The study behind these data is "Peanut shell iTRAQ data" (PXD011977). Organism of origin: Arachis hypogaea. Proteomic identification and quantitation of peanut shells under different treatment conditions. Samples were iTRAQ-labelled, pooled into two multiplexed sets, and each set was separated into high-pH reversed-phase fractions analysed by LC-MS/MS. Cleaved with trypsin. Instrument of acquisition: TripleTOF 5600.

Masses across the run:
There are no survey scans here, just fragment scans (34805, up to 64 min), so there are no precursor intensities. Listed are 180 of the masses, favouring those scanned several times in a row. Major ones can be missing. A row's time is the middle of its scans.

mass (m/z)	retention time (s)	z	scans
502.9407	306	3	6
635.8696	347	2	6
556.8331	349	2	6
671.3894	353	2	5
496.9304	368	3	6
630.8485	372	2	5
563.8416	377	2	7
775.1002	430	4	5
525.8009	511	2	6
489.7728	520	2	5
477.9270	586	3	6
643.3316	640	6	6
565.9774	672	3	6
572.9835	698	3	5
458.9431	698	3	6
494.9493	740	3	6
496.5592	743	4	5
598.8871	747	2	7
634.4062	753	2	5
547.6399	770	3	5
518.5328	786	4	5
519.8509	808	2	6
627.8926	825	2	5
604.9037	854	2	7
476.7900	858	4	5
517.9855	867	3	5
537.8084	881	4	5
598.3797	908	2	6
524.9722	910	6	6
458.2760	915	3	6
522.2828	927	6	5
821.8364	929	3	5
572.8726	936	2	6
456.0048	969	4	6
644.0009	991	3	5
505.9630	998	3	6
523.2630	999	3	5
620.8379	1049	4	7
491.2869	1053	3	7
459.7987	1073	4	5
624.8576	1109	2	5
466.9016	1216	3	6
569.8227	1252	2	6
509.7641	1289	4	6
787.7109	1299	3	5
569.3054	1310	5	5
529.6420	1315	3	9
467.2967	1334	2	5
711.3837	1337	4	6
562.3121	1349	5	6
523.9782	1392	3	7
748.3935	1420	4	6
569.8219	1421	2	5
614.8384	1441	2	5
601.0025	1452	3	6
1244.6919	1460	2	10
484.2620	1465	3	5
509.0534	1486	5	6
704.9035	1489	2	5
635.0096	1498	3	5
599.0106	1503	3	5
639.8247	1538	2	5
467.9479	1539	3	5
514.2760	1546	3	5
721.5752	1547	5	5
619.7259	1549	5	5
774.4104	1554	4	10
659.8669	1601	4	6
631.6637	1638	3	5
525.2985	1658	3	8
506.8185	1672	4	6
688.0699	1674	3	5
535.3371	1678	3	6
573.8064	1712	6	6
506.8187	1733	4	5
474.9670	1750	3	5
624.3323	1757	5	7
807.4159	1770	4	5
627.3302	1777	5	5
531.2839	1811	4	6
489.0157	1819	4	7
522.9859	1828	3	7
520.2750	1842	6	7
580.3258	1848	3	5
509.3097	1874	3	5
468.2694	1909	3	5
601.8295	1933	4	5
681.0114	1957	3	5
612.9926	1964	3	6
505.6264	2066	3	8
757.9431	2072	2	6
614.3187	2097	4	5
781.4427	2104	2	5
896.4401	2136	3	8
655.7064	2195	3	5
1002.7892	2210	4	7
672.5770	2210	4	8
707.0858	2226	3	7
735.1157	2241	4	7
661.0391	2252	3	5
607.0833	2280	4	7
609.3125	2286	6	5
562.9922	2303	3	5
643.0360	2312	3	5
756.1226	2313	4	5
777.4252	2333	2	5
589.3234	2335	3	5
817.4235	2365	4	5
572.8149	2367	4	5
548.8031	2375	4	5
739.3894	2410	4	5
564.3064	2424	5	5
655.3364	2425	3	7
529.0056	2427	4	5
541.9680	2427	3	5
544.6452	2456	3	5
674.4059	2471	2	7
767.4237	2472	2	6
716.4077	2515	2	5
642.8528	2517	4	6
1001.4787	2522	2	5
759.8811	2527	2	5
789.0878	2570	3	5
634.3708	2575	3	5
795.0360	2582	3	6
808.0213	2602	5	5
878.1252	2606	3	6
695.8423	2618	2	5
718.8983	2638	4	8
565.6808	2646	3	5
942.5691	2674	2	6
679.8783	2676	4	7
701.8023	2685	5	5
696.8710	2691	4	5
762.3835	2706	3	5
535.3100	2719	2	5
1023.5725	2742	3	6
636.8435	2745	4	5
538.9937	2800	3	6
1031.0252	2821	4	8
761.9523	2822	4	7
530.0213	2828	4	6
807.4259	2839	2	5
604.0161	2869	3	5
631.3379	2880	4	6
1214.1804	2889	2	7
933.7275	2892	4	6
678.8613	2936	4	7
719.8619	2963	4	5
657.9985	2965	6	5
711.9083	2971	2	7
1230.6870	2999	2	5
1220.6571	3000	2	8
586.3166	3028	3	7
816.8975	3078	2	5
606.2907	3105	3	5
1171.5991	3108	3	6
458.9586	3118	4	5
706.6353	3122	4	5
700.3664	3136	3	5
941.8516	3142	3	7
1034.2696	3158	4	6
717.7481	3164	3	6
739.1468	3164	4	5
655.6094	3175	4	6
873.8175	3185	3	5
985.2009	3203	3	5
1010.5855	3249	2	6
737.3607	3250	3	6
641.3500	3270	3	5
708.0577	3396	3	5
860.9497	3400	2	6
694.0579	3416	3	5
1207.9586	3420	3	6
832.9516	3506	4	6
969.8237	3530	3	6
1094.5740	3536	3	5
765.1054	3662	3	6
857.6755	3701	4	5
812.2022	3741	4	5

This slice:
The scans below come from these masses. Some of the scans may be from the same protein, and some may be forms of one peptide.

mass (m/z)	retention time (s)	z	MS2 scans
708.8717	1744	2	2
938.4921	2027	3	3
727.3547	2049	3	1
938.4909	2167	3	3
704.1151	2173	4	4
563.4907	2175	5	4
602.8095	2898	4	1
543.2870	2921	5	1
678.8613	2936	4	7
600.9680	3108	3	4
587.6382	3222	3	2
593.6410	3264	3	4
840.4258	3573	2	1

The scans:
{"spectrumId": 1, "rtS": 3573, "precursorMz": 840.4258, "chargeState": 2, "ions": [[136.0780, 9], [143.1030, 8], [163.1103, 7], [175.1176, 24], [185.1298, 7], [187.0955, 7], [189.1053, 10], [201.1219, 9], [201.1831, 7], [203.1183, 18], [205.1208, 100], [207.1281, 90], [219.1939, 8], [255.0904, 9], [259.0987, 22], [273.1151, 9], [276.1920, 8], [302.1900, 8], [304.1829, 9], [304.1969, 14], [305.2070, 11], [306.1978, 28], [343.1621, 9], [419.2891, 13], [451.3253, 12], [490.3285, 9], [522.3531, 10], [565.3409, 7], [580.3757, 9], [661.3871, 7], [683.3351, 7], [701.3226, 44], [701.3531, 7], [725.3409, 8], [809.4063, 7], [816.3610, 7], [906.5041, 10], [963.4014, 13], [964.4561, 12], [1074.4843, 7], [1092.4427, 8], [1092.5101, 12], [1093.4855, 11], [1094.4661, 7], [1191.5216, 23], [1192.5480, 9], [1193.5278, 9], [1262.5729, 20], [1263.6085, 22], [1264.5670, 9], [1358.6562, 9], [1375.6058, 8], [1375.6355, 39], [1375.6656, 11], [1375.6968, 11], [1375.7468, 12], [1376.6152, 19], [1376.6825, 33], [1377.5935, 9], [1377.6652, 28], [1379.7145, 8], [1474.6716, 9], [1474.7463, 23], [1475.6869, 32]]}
Interpretation: [+304.2054]-IAVEFDTFYDR [99%]
From: Lectin (Ahy_B09g098987, A0A444XSL0)
Assignments:
- imm(Y), 136.0780
- y1, 175.1176
- y2-NH3, 273.1151
- y5, 701.3226
- y6, 816.3610
- y7, 963.4014
- y8, 1092.4427
- y9, 1191.5216
- y10, 1262.5729

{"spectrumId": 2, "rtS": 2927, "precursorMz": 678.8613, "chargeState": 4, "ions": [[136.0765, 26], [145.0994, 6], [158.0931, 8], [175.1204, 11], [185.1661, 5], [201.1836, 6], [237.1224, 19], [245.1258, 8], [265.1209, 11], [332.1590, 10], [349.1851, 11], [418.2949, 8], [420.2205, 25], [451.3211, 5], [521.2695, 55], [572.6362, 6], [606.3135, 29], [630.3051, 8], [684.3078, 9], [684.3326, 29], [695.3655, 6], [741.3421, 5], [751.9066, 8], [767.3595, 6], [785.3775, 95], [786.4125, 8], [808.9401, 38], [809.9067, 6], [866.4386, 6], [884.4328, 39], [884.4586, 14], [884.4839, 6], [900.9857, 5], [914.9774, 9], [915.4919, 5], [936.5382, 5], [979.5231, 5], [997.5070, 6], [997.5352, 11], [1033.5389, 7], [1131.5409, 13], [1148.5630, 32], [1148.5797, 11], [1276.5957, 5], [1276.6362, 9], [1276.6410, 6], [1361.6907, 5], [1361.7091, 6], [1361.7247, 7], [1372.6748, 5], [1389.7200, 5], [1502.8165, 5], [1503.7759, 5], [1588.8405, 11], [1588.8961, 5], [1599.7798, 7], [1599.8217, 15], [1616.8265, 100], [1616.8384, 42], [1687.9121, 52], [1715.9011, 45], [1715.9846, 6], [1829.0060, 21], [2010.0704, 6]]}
Interpretation: [+304.2054]-WDRRDDQILNVLVTYTASSR [99%]
From: Lectin (Ahy_B09g098987, A0A444XSL0)
Assignments:
- imm(Y), 136.0765
- y1-NH3, 158.0931
- y1, 175.1204
- int TY-CO, 237.1224
- y2-NH3, 245.1258
- int TY, 265.1209
- y3-NH3, 332.1590
- y3, 349.1851
- y4, 420.2205
- y5, 521.2695
- b11+++, 572.6362
- b2, 606.3135
- b7-NH3++, 630.3051
- y6, 684.3326
- b8++, 695.3655
- b9++, 751.9066
- y7-H2O, 767.3595
- y7, 785.3775
- b10++, 808.9401
- y8-H2O, 866.4386
- y8, 884.4586
- y9-H2O, 979.5231
- y9, 997.5352
- b5, 1033.5389
- b6-NH3, 1131.5409
- b6, 1148.5797
- b7, 1276.6362
- a8, 1361.7247
- b8-NH3, 1372.6748
- b8, 1389.7200
- b9, 1502.8165
- b10-NH3, 1599.8217
- b10, 1616.8384
- a11, 1687.9121
- b11, 1715.9011
- b12, 1829.0060

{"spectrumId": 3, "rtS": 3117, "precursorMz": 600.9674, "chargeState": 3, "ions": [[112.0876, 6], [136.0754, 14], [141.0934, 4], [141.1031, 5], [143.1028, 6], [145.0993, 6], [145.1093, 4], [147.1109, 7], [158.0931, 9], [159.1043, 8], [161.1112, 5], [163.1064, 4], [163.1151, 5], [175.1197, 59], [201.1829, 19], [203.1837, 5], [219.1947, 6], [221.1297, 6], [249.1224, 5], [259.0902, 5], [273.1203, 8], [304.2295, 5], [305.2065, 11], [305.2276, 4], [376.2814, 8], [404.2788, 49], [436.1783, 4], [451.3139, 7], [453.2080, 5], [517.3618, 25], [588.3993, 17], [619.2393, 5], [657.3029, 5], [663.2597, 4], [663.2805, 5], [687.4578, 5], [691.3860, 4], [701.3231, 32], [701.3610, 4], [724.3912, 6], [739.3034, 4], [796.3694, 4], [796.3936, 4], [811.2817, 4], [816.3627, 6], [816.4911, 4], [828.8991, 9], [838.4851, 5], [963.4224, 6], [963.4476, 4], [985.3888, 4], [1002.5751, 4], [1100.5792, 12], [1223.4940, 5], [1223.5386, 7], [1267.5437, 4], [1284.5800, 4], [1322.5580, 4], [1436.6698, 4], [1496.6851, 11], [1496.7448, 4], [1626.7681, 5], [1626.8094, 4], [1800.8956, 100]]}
Compared with scan 1, this peptide measures about 121.04 Da heavier. Recurring here: that scan's y1, y5, y6 and y7.
Interpretation: [+304.2054]-VIAVEFDTFYDR plus a sodium ion in place of a proton (+21.982 Da), site not determined [90%]
From: Lectin (Ahy_B09g098987, A0A444XSL0)
Assignments:
- imm(R-NH3), 112.0876
- imm(Y), 136.0754
- y1-NH3, 158.0931
- y1, 175.1197
- int TF-CO, 221.1297
- int TF, 249.1224
- y2-NH3, 273.1203
- a1, 376.2814
- b1, 404.2788
- y3-NH3, 436.1783
- y3, 453.2080
- b2, 517.3618
- b3, 588.3993
- b4, 687.4578
- y5, 701.3231
- y6, 816.3627
- b5, 838.4851
- y7, 963.4224
- b7, 1100.5792
- y10-NH3, 1267.5437
- b11, 1626.8094
- precursor, 1800.8956

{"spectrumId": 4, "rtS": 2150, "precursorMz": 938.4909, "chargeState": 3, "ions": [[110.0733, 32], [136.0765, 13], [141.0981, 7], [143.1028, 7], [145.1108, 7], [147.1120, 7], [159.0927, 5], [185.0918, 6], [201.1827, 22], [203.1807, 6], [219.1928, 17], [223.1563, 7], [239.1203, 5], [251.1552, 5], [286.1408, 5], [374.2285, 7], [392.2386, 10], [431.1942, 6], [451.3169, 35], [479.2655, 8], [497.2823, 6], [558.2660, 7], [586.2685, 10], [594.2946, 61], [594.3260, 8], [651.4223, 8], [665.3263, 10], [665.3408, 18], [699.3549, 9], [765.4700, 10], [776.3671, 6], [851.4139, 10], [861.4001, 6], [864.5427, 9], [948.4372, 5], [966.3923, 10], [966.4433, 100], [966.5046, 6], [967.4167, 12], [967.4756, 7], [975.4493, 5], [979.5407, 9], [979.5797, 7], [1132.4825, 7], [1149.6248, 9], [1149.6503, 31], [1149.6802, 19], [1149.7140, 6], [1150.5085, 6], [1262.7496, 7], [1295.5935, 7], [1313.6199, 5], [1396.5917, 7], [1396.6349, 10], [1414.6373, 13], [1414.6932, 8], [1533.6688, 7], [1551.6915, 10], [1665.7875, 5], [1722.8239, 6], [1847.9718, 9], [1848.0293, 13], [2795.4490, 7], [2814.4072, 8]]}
Interpretation: [+304.2054]-SSN[+0.9840]AWDPSYTHIGIDVNSIK[+304.2054] [98%]
From: Lectin (Ahy_B09g098987, A0A444XSL0)
Assignments:
- imm(H), 110.0733
- imm(Y), 136.0765
- imm(W), 159.0927
- int PS, 185.0918
- int GID, 286.1408
- b1, 392.2386
- y1, 451.3169
- b3, 594.2946
- y3, 651.4223
- b4, 665.3408
- y4, 765.4700
- b11++, 776.3671
- b5, 851.4139
- b13++, 861.4001
- y5, 864.5427
- b6-H2O, 948.4372
- b6, 966.4433
- b15++, 975.4493
- y6, 979.5797
- y8, 1149.6802
- y9, 1262.7496
- b9-H2O, 1295.5935
- b9, 1313.6199
- b10-H2O, 1396.6349
- b10, 1414.6373
- b11-H2O, 1533.6688
- b11, 1551.6915
- y14, 1848.0293

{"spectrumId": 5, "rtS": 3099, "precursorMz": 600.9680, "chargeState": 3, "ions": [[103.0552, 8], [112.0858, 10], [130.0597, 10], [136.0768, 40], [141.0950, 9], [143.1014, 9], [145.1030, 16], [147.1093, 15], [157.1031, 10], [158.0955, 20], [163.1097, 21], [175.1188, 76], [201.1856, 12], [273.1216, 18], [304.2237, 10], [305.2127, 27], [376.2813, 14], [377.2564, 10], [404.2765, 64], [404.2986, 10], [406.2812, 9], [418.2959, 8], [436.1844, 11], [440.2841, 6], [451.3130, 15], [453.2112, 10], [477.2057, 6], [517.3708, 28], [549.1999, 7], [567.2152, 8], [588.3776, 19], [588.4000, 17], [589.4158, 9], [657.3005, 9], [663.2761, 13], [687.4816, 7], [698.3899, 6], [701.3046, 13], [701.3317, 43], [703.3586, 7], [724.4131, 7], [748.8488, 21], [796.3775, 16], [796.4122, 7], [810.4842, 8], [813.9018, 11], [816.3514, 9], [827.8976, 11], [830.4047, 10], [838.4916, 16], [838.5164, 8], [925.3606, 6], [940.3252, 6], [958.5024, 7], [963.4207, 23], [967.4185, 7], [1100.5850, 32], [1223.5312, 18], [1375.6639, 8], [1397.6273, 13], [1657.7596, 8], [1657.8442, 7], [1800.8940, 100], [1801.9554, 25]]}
Same precursor as scan 3 and at about the same time. The peaks in common include scan 3's b3, b5, b7, y1, y3, y5, y6 and y7.
Interpretation: [+304.2054]-VIAVEFDTFYDR plus a sodium ion in place of a proton (+21.982 Da), site not determined [90%]
From: Lectin (Ahy_B09g098987, A0A444XSL0)
Assignments:
- imm(R-NH3), 112.0858
- imm(Y), 136.0768
- y1-NH3, 158.0955
- y1, 175.1188
- y2-NH3, 273.1216
- tag ion, 305.2127
- a1, 376.2813
- b1, 404.2765
- y3-NH3, 436.1844
- y3, 453.2112
- b2, 517.3708
- b3, 588.4000
- b4, 687.4816
- y5, 701.3317
- y6, 816.3514
- b5, 838.4916
- y7, 963.4207
- b7, 1100.5850
- y11, 1397.6273

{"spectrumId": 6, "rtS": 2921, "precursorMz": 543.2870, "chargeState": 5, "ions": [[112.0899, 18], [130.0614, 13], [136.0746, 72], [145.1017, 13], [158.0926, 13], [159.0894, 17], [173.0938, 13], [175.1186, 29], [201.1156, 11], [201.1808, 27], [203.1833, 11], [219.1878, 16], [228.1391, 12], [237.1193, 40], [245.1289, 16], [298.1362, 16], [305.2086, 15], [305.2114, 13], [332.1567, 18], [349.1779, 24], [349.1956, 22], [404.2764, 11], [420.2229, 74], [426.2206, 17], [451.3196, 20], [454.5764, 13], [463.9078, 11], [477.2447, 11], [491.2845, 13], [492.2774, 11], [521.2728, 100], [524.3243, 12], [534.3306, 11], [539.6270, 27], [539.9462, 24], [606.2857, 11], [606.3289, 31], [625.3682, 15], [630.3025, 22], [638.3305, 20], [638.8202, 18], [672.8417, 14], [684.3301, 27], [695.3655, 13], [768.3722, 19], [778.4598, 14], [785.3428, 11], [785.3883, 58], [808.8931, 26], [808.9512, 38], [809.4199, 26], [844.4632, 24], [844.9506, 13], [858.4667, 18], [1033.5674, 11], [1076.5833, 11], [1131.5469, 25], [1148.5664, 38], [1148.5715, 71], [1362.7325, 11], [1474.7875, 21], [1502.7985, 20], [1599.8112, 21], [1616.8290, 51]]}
Same neutral mass as scan 2, at another charge and at about the same time. Recurring here: scan 2's b9, b10, y1, y3, y4, y5, y6 and y7.
Interpretation: [+304.2054]-WDRRDDQILNVLVTYTASSR [99%]
From: Lectin (Ahy_B09g098987, A0A444XSL0)
Assignments:
- imm(Y), 136.0746
- y1-NH3, 158.0926
- imm(W), 159.0894
- int TA, 173.0938
- y1, 175.1186
- y2-NH3, 245.1289
- tag ion, 305.2114
- y3-NH3, 332.1567
- y3, 349.1779
- y4, 420.2229
- b7+++, 426.2206
- b8+++, 463.9078
- b1, 491.2845
- y5, 521.2728
- b10+++, 539.6270
- b2, 606.3289
- b7-NH3++, 630.3025
- b7++, 638.8202
- y6, 684.3301
- b8++, 695.3655
- y7, 785.3883
- b11++, 858.4667
- b5, 1033.5674
- b6-NH3, 1131.5469
- b6, 1148.5715
- b9, 1502.7985
- b10-NH3, 1599.8112
- b10, 1616.8290

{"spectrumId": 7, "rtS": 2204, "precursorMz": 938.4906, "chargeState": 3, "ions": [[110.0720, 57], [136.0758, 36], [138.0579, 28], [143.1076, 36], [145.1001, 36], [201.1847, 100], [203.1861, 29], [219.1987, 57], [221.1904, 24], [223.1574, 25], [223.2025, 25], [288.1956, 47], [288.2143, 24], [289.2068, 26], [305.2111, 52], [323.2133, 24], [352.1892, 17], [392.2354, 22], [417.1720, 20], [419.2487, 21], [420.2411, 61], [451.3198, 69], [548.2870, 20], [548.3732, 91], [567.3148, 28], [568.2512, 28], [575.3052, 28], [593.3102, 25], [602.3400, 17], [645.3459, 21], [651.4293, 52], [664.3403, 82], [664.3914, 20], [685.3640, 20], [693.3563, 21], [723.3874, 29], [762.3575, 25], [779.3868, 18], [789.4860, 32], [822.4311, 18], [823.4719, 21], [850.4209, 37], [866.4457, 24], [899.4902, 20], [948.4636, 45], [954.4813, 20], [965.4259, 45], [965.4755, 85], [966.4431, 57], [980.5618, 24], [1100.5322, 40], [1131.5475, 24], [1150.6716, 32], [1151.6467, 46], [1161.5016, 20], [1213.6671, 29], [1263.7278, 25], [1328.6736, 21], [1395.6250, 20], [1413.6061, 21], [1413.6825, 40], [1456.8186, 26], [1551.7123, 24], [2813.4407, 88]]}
Interpretation: [+304.2054]-SSNAWDPSYTHIGIDVN[+0.9840]SIK[+304.2054] [70%]
From: Lectin (Ahy_B09g098987, A0A444XSL0), if the peptide is right
Assignments:
- imm(H), 110.0720
- imm(Y), 136.0758
- tag ion, 305.2111
- y1, 451.3198
- y8-NH3++, 567.3148
- b3-H2O, 575.3052
- b3, 593.3102
- y3, 651.4293
- b5, 850.4209
- b6, 965.4755
- b15-NH3++, 966.4431
- y6, 980.5618
- b8-H2O, 1131.5475
- y8, 1150.6716
- y9, 1263.7278
- b10-H2O, 1395.6250
- b10, 1413.6825

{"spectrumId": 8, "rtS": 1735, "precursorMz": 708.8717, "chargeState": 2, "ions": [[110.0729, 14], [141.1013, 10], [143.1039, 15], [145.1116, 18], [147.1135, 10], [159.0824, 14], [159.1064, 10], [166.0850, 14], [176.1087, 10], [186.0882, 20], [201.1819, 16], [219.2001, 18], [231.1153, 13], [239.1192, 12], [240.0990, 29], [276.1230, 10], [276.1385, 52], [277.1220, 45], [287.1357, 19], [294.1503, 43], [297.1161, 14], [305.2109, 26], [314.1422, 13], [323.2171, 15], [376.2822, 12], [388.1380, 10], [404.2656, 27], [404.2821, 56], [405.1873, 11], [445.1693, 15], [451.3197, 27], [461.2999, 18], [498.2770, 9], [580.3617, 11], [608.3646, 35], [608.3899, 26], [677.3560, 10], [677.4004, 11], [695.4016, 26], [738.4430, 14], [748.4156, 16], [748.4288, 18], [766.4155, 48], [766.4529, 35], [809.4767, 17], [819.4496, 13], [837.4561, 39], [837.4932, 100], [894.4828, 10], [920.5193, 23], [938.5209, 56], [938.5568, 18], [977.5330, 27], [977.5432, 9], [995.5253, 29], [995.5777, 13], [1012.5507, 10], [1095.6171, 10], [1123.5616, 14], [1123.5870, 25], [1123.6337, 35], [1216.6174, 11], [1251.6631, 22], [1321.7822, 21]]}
Interpretation: [+304.2054]-VGFSAATGQQF [99%]
From: Lectin (Ahy_B09g098987, A0A444XSL0)
Assignments:
- y1, 166.0850
- int GQ, 186.0882
- y2-NH3, 277.1220
- int TGQ, 287.1357
- y2, 294.1503
- tag ion, 305.2109
- a1, 376.2822
- b1, 404.2821
- b2, 461.2999
- b3, 608.3646
- b4-H2O, 677.4004
- b4, 695.4016
- a5, 738.4430
- b5-H2O, 748.4288
- b5, 766.4529
- a6, 809.4767
- b6, 837.4932
- b7-H2O, 920.5193
- b7, 938.5209
- b8-H2O, 977.5330
- b9, 1123.5870
- b10, 1251.6631

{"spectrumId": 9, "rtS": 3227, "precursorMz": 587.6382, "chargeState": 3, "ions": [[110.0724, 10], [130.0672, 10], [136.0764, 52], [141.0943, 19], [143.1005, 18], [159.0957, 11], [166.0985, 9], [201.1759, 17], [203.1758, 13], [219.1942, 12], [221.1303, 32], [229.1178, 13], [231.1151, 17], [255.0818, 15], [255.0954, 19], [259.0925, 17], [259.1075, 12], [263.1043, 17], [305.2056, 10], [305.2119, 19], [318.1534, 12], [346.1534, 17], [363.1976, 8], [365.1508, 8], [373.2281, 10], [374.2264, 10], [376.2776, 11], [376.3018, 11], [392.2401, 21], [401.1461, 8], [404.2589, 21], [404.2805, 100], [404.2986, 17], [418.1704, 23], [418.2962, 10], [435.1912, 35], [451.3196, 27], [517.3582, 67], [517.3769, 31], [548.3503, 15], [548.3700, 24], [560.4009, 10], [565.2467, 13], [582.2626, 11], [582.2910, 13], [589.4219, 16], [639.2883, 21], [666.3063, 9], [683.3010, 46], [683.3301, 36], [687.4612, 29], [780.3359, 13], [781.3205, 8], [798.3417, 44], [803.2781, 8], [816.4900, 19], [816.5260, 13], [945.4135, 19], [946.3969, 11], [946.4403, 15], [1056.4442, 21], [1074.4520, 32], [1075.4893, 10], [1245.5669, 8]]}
Relative to scan 3, the neutral mass is about 39.99 Da lighter. Recurring here: scan 3's b1, b2 and b4.
Interpretation: [+304.2054]-VIAVEFDTFYD[-18.0106]R [85%]
From: Lectin (Ahy_B09g098987, A0A444XSL0)
Assignments:
- imm(Y), 136.0764
- tag ion, 305.2119
- b1, 404.2805
- y3-NH3, 418.1704
- y3, 435.1912
- b2, 517.3582
- a3, 560.4009
- y4-NH3, 565.2467
- y4, 582.2626
- b4, 687.4612
- y6-H2O, 780.3359
- y6-NH3, 781.3205
- y6, 798.3417
- b5, 816.5260
- y7, 945.4135
- y8-H2O, 1056.4442
- y8, 1074.4520

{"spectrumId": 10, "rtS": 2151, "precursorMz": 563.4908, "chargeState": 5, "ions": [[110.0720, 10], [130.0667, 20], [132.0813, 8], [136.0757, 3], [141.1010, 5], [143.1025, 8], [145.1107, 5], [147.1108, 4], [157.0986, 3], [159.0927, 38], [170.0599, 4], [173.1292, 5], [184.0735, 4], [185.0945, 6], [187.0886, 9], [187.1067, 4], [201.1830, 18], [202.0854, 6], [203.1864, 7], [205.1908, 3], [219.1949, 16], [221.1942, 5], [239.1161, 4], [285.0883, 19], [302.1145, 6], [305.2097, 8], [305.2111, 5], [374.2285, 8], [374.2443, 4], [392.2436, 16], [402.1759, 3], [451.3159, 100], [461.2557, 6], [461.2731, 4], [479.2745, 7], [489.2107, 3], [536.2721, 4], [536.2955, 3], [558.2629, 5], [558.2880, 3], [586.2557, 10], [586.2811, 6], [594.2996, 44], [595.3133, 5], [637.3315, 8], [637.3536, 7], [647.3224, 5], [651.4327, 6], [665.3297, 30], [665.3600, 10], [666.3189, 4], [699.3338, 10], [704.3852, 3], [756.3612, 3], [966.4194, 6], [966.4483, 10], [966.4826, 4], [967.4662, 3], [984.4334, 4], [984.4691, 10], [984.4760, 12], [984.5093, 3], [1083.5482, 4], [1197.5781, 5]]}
The same neutral mass as scan 4, at another charge and at about the same time. Recurring here: scan 4's b1, b3, b4, b6, y1 and y3.
Interpretation: [+304.2054]-SSN[+0.9840]AWDPSYTHIGIDVNSIK[+304.2054] [80%]
From: Lectin (Ahy_B09g098987, A0A444XSL0), if the peptide is right
Assignments:
- imm(H), 110.0720
- imm(Y), 136.0757
- imm(W), 159.0927
- int WD, 302.1145
- tag ion, 305.2111
- b1, 392.2436
- int YTH, 402.1759
- y1, 451.3159
- b2, 479.2745
- int SYTH, 489.2107
- int PSYTH, 586.2557
- b3, 594.2996
- b4-H2O, 647.3224
- y3, 651.4327
- b4, 665.3297
- b6, 966.4483

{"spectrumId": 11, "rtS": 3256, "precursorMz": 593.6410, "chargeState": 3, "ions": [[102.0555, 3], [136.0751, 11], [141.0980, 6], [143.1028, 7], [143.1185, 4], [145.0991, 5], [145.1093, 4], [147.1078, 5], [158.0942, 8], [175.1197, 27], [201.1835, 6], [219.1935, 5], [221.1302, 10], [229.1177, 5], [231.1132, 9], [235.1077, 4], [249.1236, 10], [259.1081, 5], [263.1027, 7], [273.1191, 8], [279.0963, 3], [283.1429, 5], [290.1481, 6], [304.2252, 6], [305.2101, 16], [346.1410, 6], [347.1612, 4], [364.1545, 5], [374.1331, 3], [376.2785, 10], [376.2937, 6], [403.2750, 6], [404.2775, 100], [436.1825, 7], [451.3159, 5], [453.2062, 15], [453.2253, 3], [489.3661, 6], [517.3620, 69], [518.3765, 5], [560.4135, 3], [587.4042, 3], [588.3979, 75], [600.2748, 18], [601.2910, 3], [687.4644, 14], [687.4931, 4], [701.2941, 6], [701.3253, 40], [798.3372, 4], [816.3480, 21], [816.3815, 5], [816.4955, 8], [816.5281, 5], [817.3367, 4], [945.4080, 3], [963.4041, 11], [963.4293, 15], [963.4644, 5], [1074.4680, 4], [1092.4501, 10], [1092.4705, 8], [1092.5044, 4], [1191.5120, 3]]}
Relative to scan 9, the neutral mass is about 18.01 Da heavier. The peaks in common include scan 9's b1, b2, b4 and b5. Shifted by that mass: scan 9's y3 to 453.2062, y4 to 600.2748, y6 to 816.3480, y7 to 963.4293, y8 to 1092.4705.
Interpretation: [+304.2054]-VIAVEFDTFYDR [99%]
From: Lectin (Ahy_B09g098987, A0A444XSL0)
Assignments:
- imm(E), 102.0555
- imm(Y), 136.0751
- y1-NH3, 158.0942
- y1, 175.1197
- int VE, 229.1177
- int TF-H2O, 231.1132
- int FD-CO, 235.1077
- int TF, 249.1236
- int FD, 263.1027
- y2-NH3, 273.1191
- int YD, 279.0963
- y2, 290.1481
- tag ion, 305.2101
- b1, 404.2775
- y3-NH3, 436.1825
- y3, 453.2062
- a2, 489.3661
- b2, 517.3620
- a3, 560.4135
- b3, 588.3979
- y4, 600.2748
- b4, 687.4644
- y5, 701.3253
- y6-H2O, 798.3372
- y6, 816.3480
- b5, 816.5281
- y7-H2O, 945.4080
- y7, 963.4293
- y8-H2O, 1074.4680
- y8, 1092.4705
- y9, 1191.5120

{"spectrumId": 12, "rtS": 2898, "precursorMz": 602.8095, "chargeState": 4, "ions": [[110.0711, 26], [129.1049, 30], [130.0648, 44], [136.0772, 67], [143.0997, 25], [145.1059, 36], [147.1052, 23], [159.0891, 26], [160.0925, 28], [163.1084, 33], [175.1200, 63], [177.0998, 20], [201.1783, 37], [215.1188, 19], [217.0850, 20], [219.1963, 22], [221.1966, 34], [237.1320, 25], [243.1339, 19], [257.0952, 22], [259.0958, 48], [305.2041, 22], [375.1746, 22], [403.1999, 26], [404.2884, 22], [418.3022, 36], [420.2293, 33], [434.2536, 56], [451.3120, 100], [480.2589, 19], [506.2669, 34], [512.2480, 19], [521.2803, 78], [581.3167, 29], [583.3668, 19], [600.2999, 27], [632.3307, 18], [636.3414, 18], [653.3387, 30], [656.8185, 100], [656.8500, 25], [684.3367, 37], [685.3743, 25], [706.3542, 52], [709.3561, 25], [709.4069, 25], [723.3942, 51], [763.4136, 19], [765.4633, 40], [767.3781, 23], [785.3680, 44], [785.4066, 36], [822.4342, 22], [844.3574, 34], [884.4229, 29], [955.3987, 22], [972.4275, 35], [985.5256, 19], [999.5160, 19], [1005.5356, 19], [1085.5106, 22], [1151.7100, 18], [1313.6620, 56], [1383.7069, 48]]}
Against scan 2, this peptide measures about 304.21 Da lighter. Recurring here: that scan's y1, y6 and y7. Moved by the same mass: scan 2's b6 to 844.3574, b7 to 972.4275, b8 to 1085.5106.
Interpretation: WDRRDDQILNVLVTYTASSR [90%]
From: Lectin (Ahy_B09g098987, A0A444XSL0)
Assignments:
- imm(Y), 136.0772
- imm(W), 159.0891
- y1, 175.1200
- y4-NH3, 403.1999
- b10++, 656.8185
- y6, 684.3367
- b11++, 706.3542
- y7-H2O, 767.3781
- y7, 785.3680
- b6, 844.3574
- b7-NH3, 955.3987
- b7, 972.4275
- b8, 1085.5106

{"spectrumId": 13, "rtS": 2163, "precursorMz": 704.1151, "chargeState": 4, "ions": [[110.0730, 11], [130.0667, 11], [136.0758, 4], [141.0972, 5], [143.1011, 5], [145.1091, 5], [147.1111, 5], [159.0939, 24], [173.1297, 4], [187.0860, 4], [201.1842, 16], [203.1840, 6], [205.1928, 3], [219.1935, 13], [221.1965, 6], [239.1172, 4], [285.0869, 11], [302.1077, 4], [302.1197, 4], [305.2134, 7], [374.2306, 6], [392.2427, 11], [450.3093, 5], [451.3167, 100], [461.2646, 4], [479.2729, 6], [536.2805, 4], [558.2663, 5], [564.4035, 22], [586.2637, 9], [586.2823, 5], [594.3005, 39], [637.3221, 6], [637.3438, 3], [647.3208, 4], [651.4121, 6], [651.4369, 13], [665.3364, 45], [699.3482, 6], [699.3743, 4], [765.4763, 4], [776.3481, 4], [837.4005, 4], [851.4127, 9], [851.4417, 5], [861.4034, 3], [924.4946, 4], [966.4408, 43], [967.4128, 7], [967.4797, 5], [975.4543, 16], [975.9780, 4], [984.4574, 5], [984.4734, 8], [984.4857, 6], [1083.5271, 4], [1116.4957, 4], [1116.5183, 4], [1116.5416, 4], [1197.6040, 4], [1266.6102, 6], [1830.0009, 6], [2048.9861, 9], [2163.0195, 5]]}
Same neutral mass as scan 4, at another charge and at about the same time. Recurring here: scan 4's b4, b5, b6, b13++, b15++, y1, y3 and y4.
Interpretation: [+304.2054]-SSN[+0.9840]AWDPSYTHIGIDVNSIK[+304.2054] [99%]
From: Lectin (Ahy_B09g098987, A0A444XSL0)
Assignments:
- imm(H), 110.0730
- imm(Y), 136.0758
- imm(W), 159.0939
- tag ion, 305.2134
- y4-H2O++, 374.2306
- b1, 392.2427
- y1, 451.3167
- b2-H2O, 461.2646
- b2, 479.2729
- y2, 564.4035
- b3, 594.3005
- a4, 637.3438
- b4-H2O, 647.3208
- y3, 651.4369
- b4, 665.3364
- y4, 765.4763
- b11++, 776.3481
- b5, 851.4127
- b13++, 861.4034
- y14++, 924.4946
- b6, 966.4408
- b15++, 975.4543
- b18-H2O++, 1116.5183
- y14-H2O, 1830.0009
- b16, 2048.9861
- b17, 2163.0195

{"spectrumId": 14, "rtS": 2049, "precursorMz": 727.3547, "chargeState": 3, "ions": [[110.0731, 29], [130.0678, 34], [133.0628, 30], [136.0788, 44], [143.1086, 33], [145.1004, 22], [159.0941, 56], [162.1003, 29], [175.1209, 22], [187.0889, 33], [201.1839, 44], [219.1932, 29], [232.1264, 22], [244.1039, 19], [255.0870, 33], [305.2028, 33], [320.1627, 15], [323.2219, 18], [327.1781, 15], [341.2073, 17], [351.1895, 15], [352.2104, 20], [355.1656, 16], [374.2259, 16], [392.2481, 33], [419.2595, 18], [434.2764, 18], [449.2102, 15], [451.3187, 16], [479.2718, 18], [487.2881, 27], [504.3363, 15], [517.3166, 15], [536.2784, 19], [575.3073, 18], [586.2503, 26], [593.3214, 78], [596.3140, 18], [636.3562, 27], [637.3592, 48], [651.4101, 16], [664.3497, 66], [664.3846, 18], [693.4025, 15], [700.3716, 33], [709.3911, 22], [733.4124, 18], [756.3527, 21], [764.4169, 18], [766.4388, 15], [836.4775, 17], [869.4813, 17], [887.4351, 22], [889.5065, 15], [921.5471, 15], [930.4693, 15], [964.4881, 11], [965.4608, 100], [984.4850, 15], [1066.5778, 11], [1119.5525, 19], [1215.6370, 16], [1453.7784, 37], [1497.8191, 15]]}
Interpretation: [+304.2054]-SSNAWDPSYTHIGIDVN [70%]
From: Lectin (Ahy_B09g098987, A0A444XSL0), if the peptide is right
Assignments:
- imm(H), 110.0731
- y1, 133.0628
- imm(W), 159.0941
- y2, 232.1264
- b1, 392.2481
- b2, 479.2718
- b3-H2O, 575.3073
- b3, 593.3214
- a4, 636.3562
- b4, 664.3497
- b6, 965.4608

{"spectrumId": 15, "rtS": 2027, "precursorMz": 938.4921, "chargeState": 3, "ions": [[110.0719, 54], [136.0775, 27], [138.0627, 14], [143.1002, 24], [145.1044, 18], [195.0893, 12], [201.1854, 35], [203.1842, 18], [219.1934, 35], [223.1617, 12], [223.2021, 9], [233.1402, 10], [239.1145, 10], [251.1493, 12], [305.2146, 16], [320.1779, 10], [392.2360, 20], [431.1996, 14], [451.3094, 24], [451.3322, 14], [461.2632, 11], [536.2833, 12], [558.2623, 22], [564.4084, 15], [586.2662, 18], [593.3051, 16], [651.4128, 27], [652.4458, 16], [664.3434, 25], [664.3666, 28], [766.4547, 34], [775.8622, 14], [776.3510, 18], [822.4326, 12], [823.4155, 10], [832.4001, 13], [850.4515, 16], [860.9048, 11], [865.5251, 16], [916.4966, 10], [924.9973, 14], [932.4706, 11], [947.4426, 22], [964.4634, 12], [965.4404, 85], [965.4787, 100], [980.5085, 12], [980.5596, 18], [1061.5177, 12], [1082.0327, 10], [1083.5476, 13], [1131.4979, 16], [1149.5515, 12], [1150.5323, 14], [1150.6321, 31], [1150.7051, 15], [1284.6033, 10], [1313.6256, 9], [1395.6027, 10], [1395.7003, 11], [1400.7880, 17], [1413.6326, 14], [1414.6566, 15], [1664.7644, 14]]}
Interpretation: [+304.2054]-SSNAWDPSYTHIGIDVN[+0.9840]SIK[+304.2054] [95%]
From: Lectin (Ahy_B09g098987, A0A444XSL0)
Assignments:
- imm(H), 110.0719
- imm(Y), 136.0775
- int TH, 239.1145
- int HI, 251.1493
- tag ion, 305.2146
- y1, 451.3094
- b2-H2O, 461.2632
- y2, 564.4084
- b4, 664.3666
- y4, 766.4547
- b11++, 775.8622
- b12-H2O++, 823.4155
- b12++, 832.4001
- b5, 850.4515
- b13++, 860.9048
- y5, 865.5251
- y14-NH3++, 916.4966
- y14++, 924.9973
- precursor-H2O+++, 932.4706
- b6-H2O, 947.4426
- b6, 965.4787
- y6, 980.5596
- b17++, 1082.0327
- b8, 1149.5515
- y10, 1400.7880
- b10, 1413.6326

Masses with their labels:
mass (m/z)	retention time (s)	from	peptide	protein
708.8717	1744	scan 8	[+304.2054]-VGFSAATGQQF	Lectin (A0A444XSL0)
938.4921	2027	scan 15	[+304.2054]-SSNAWDPSYTHIGIDVN[+0.9840]SIK[+304.2054]	Lectin (A0A444XSL0)
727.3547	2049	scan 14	[+304.2054]-SSNAWDPSYTHIGIDVN (uncertain)	Lectin (A0A444XSL0), if the peptide is right
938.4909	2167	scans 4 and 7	[+304.2054]-SSN[+0.9840]AWDPSYTHIGIDVNSIK[+304.2054]	Lectin (A0A444XSL0)
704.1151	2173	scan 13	[+304.2054]-SSN[+0.9840]AWDPSYTHIGIDVNSIK[+304.2054]	Lectin (A0A444XSL0)
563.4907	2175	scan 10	[+304.2054]-SSN[+0.9840]AWDPSYTHIGIDVNSIK[+304.2054] (uncertain)	Lectin (A0A444XSL0), if the peptide is right
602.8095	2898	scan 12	WDRRDDQILNVLVTYTASSR	Lectin (A0A444XSL0)
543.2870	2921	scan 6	[+304.2054]-WDRRDDQILNVLVTYTASSR	Lectin (A0A444XSL0)
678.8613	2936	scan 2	[+304.2054]-WDRRDDQILNVLVTYTASSR	Lectin (A0A444XSL0)
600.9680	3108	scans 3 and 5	[+304.2054]-VIAVEFDTFYDR and a sodium ion in place of a proton (+21.982 Da), position not fixed by the fragments	Lectin (A0A444XSL0)
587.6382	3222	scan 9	[+304.2054]-VIAVEFDTFYD[-18.0106]R	Lectin (A0A444XSL0)
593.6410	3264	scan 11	[+304.2054]-VIAVEFDTFYDR	Lectin (A0A444XSL0)
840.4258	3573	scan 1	[+304.2054]-IAVEFDTFYDR	Lectin (A0A444XSL0)

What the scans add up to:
- Scans 1, 2, 3, 4, 5, 6, 8, 9, 11, 12, 13 and 15: 5 peptides of Lectin (Ahy_B09g098987, A0A444XSL0). These scans cover residues 142-173, 180-199 and 231-241 of its 274 residues. Scans 7, 10 and 14 may belong here too.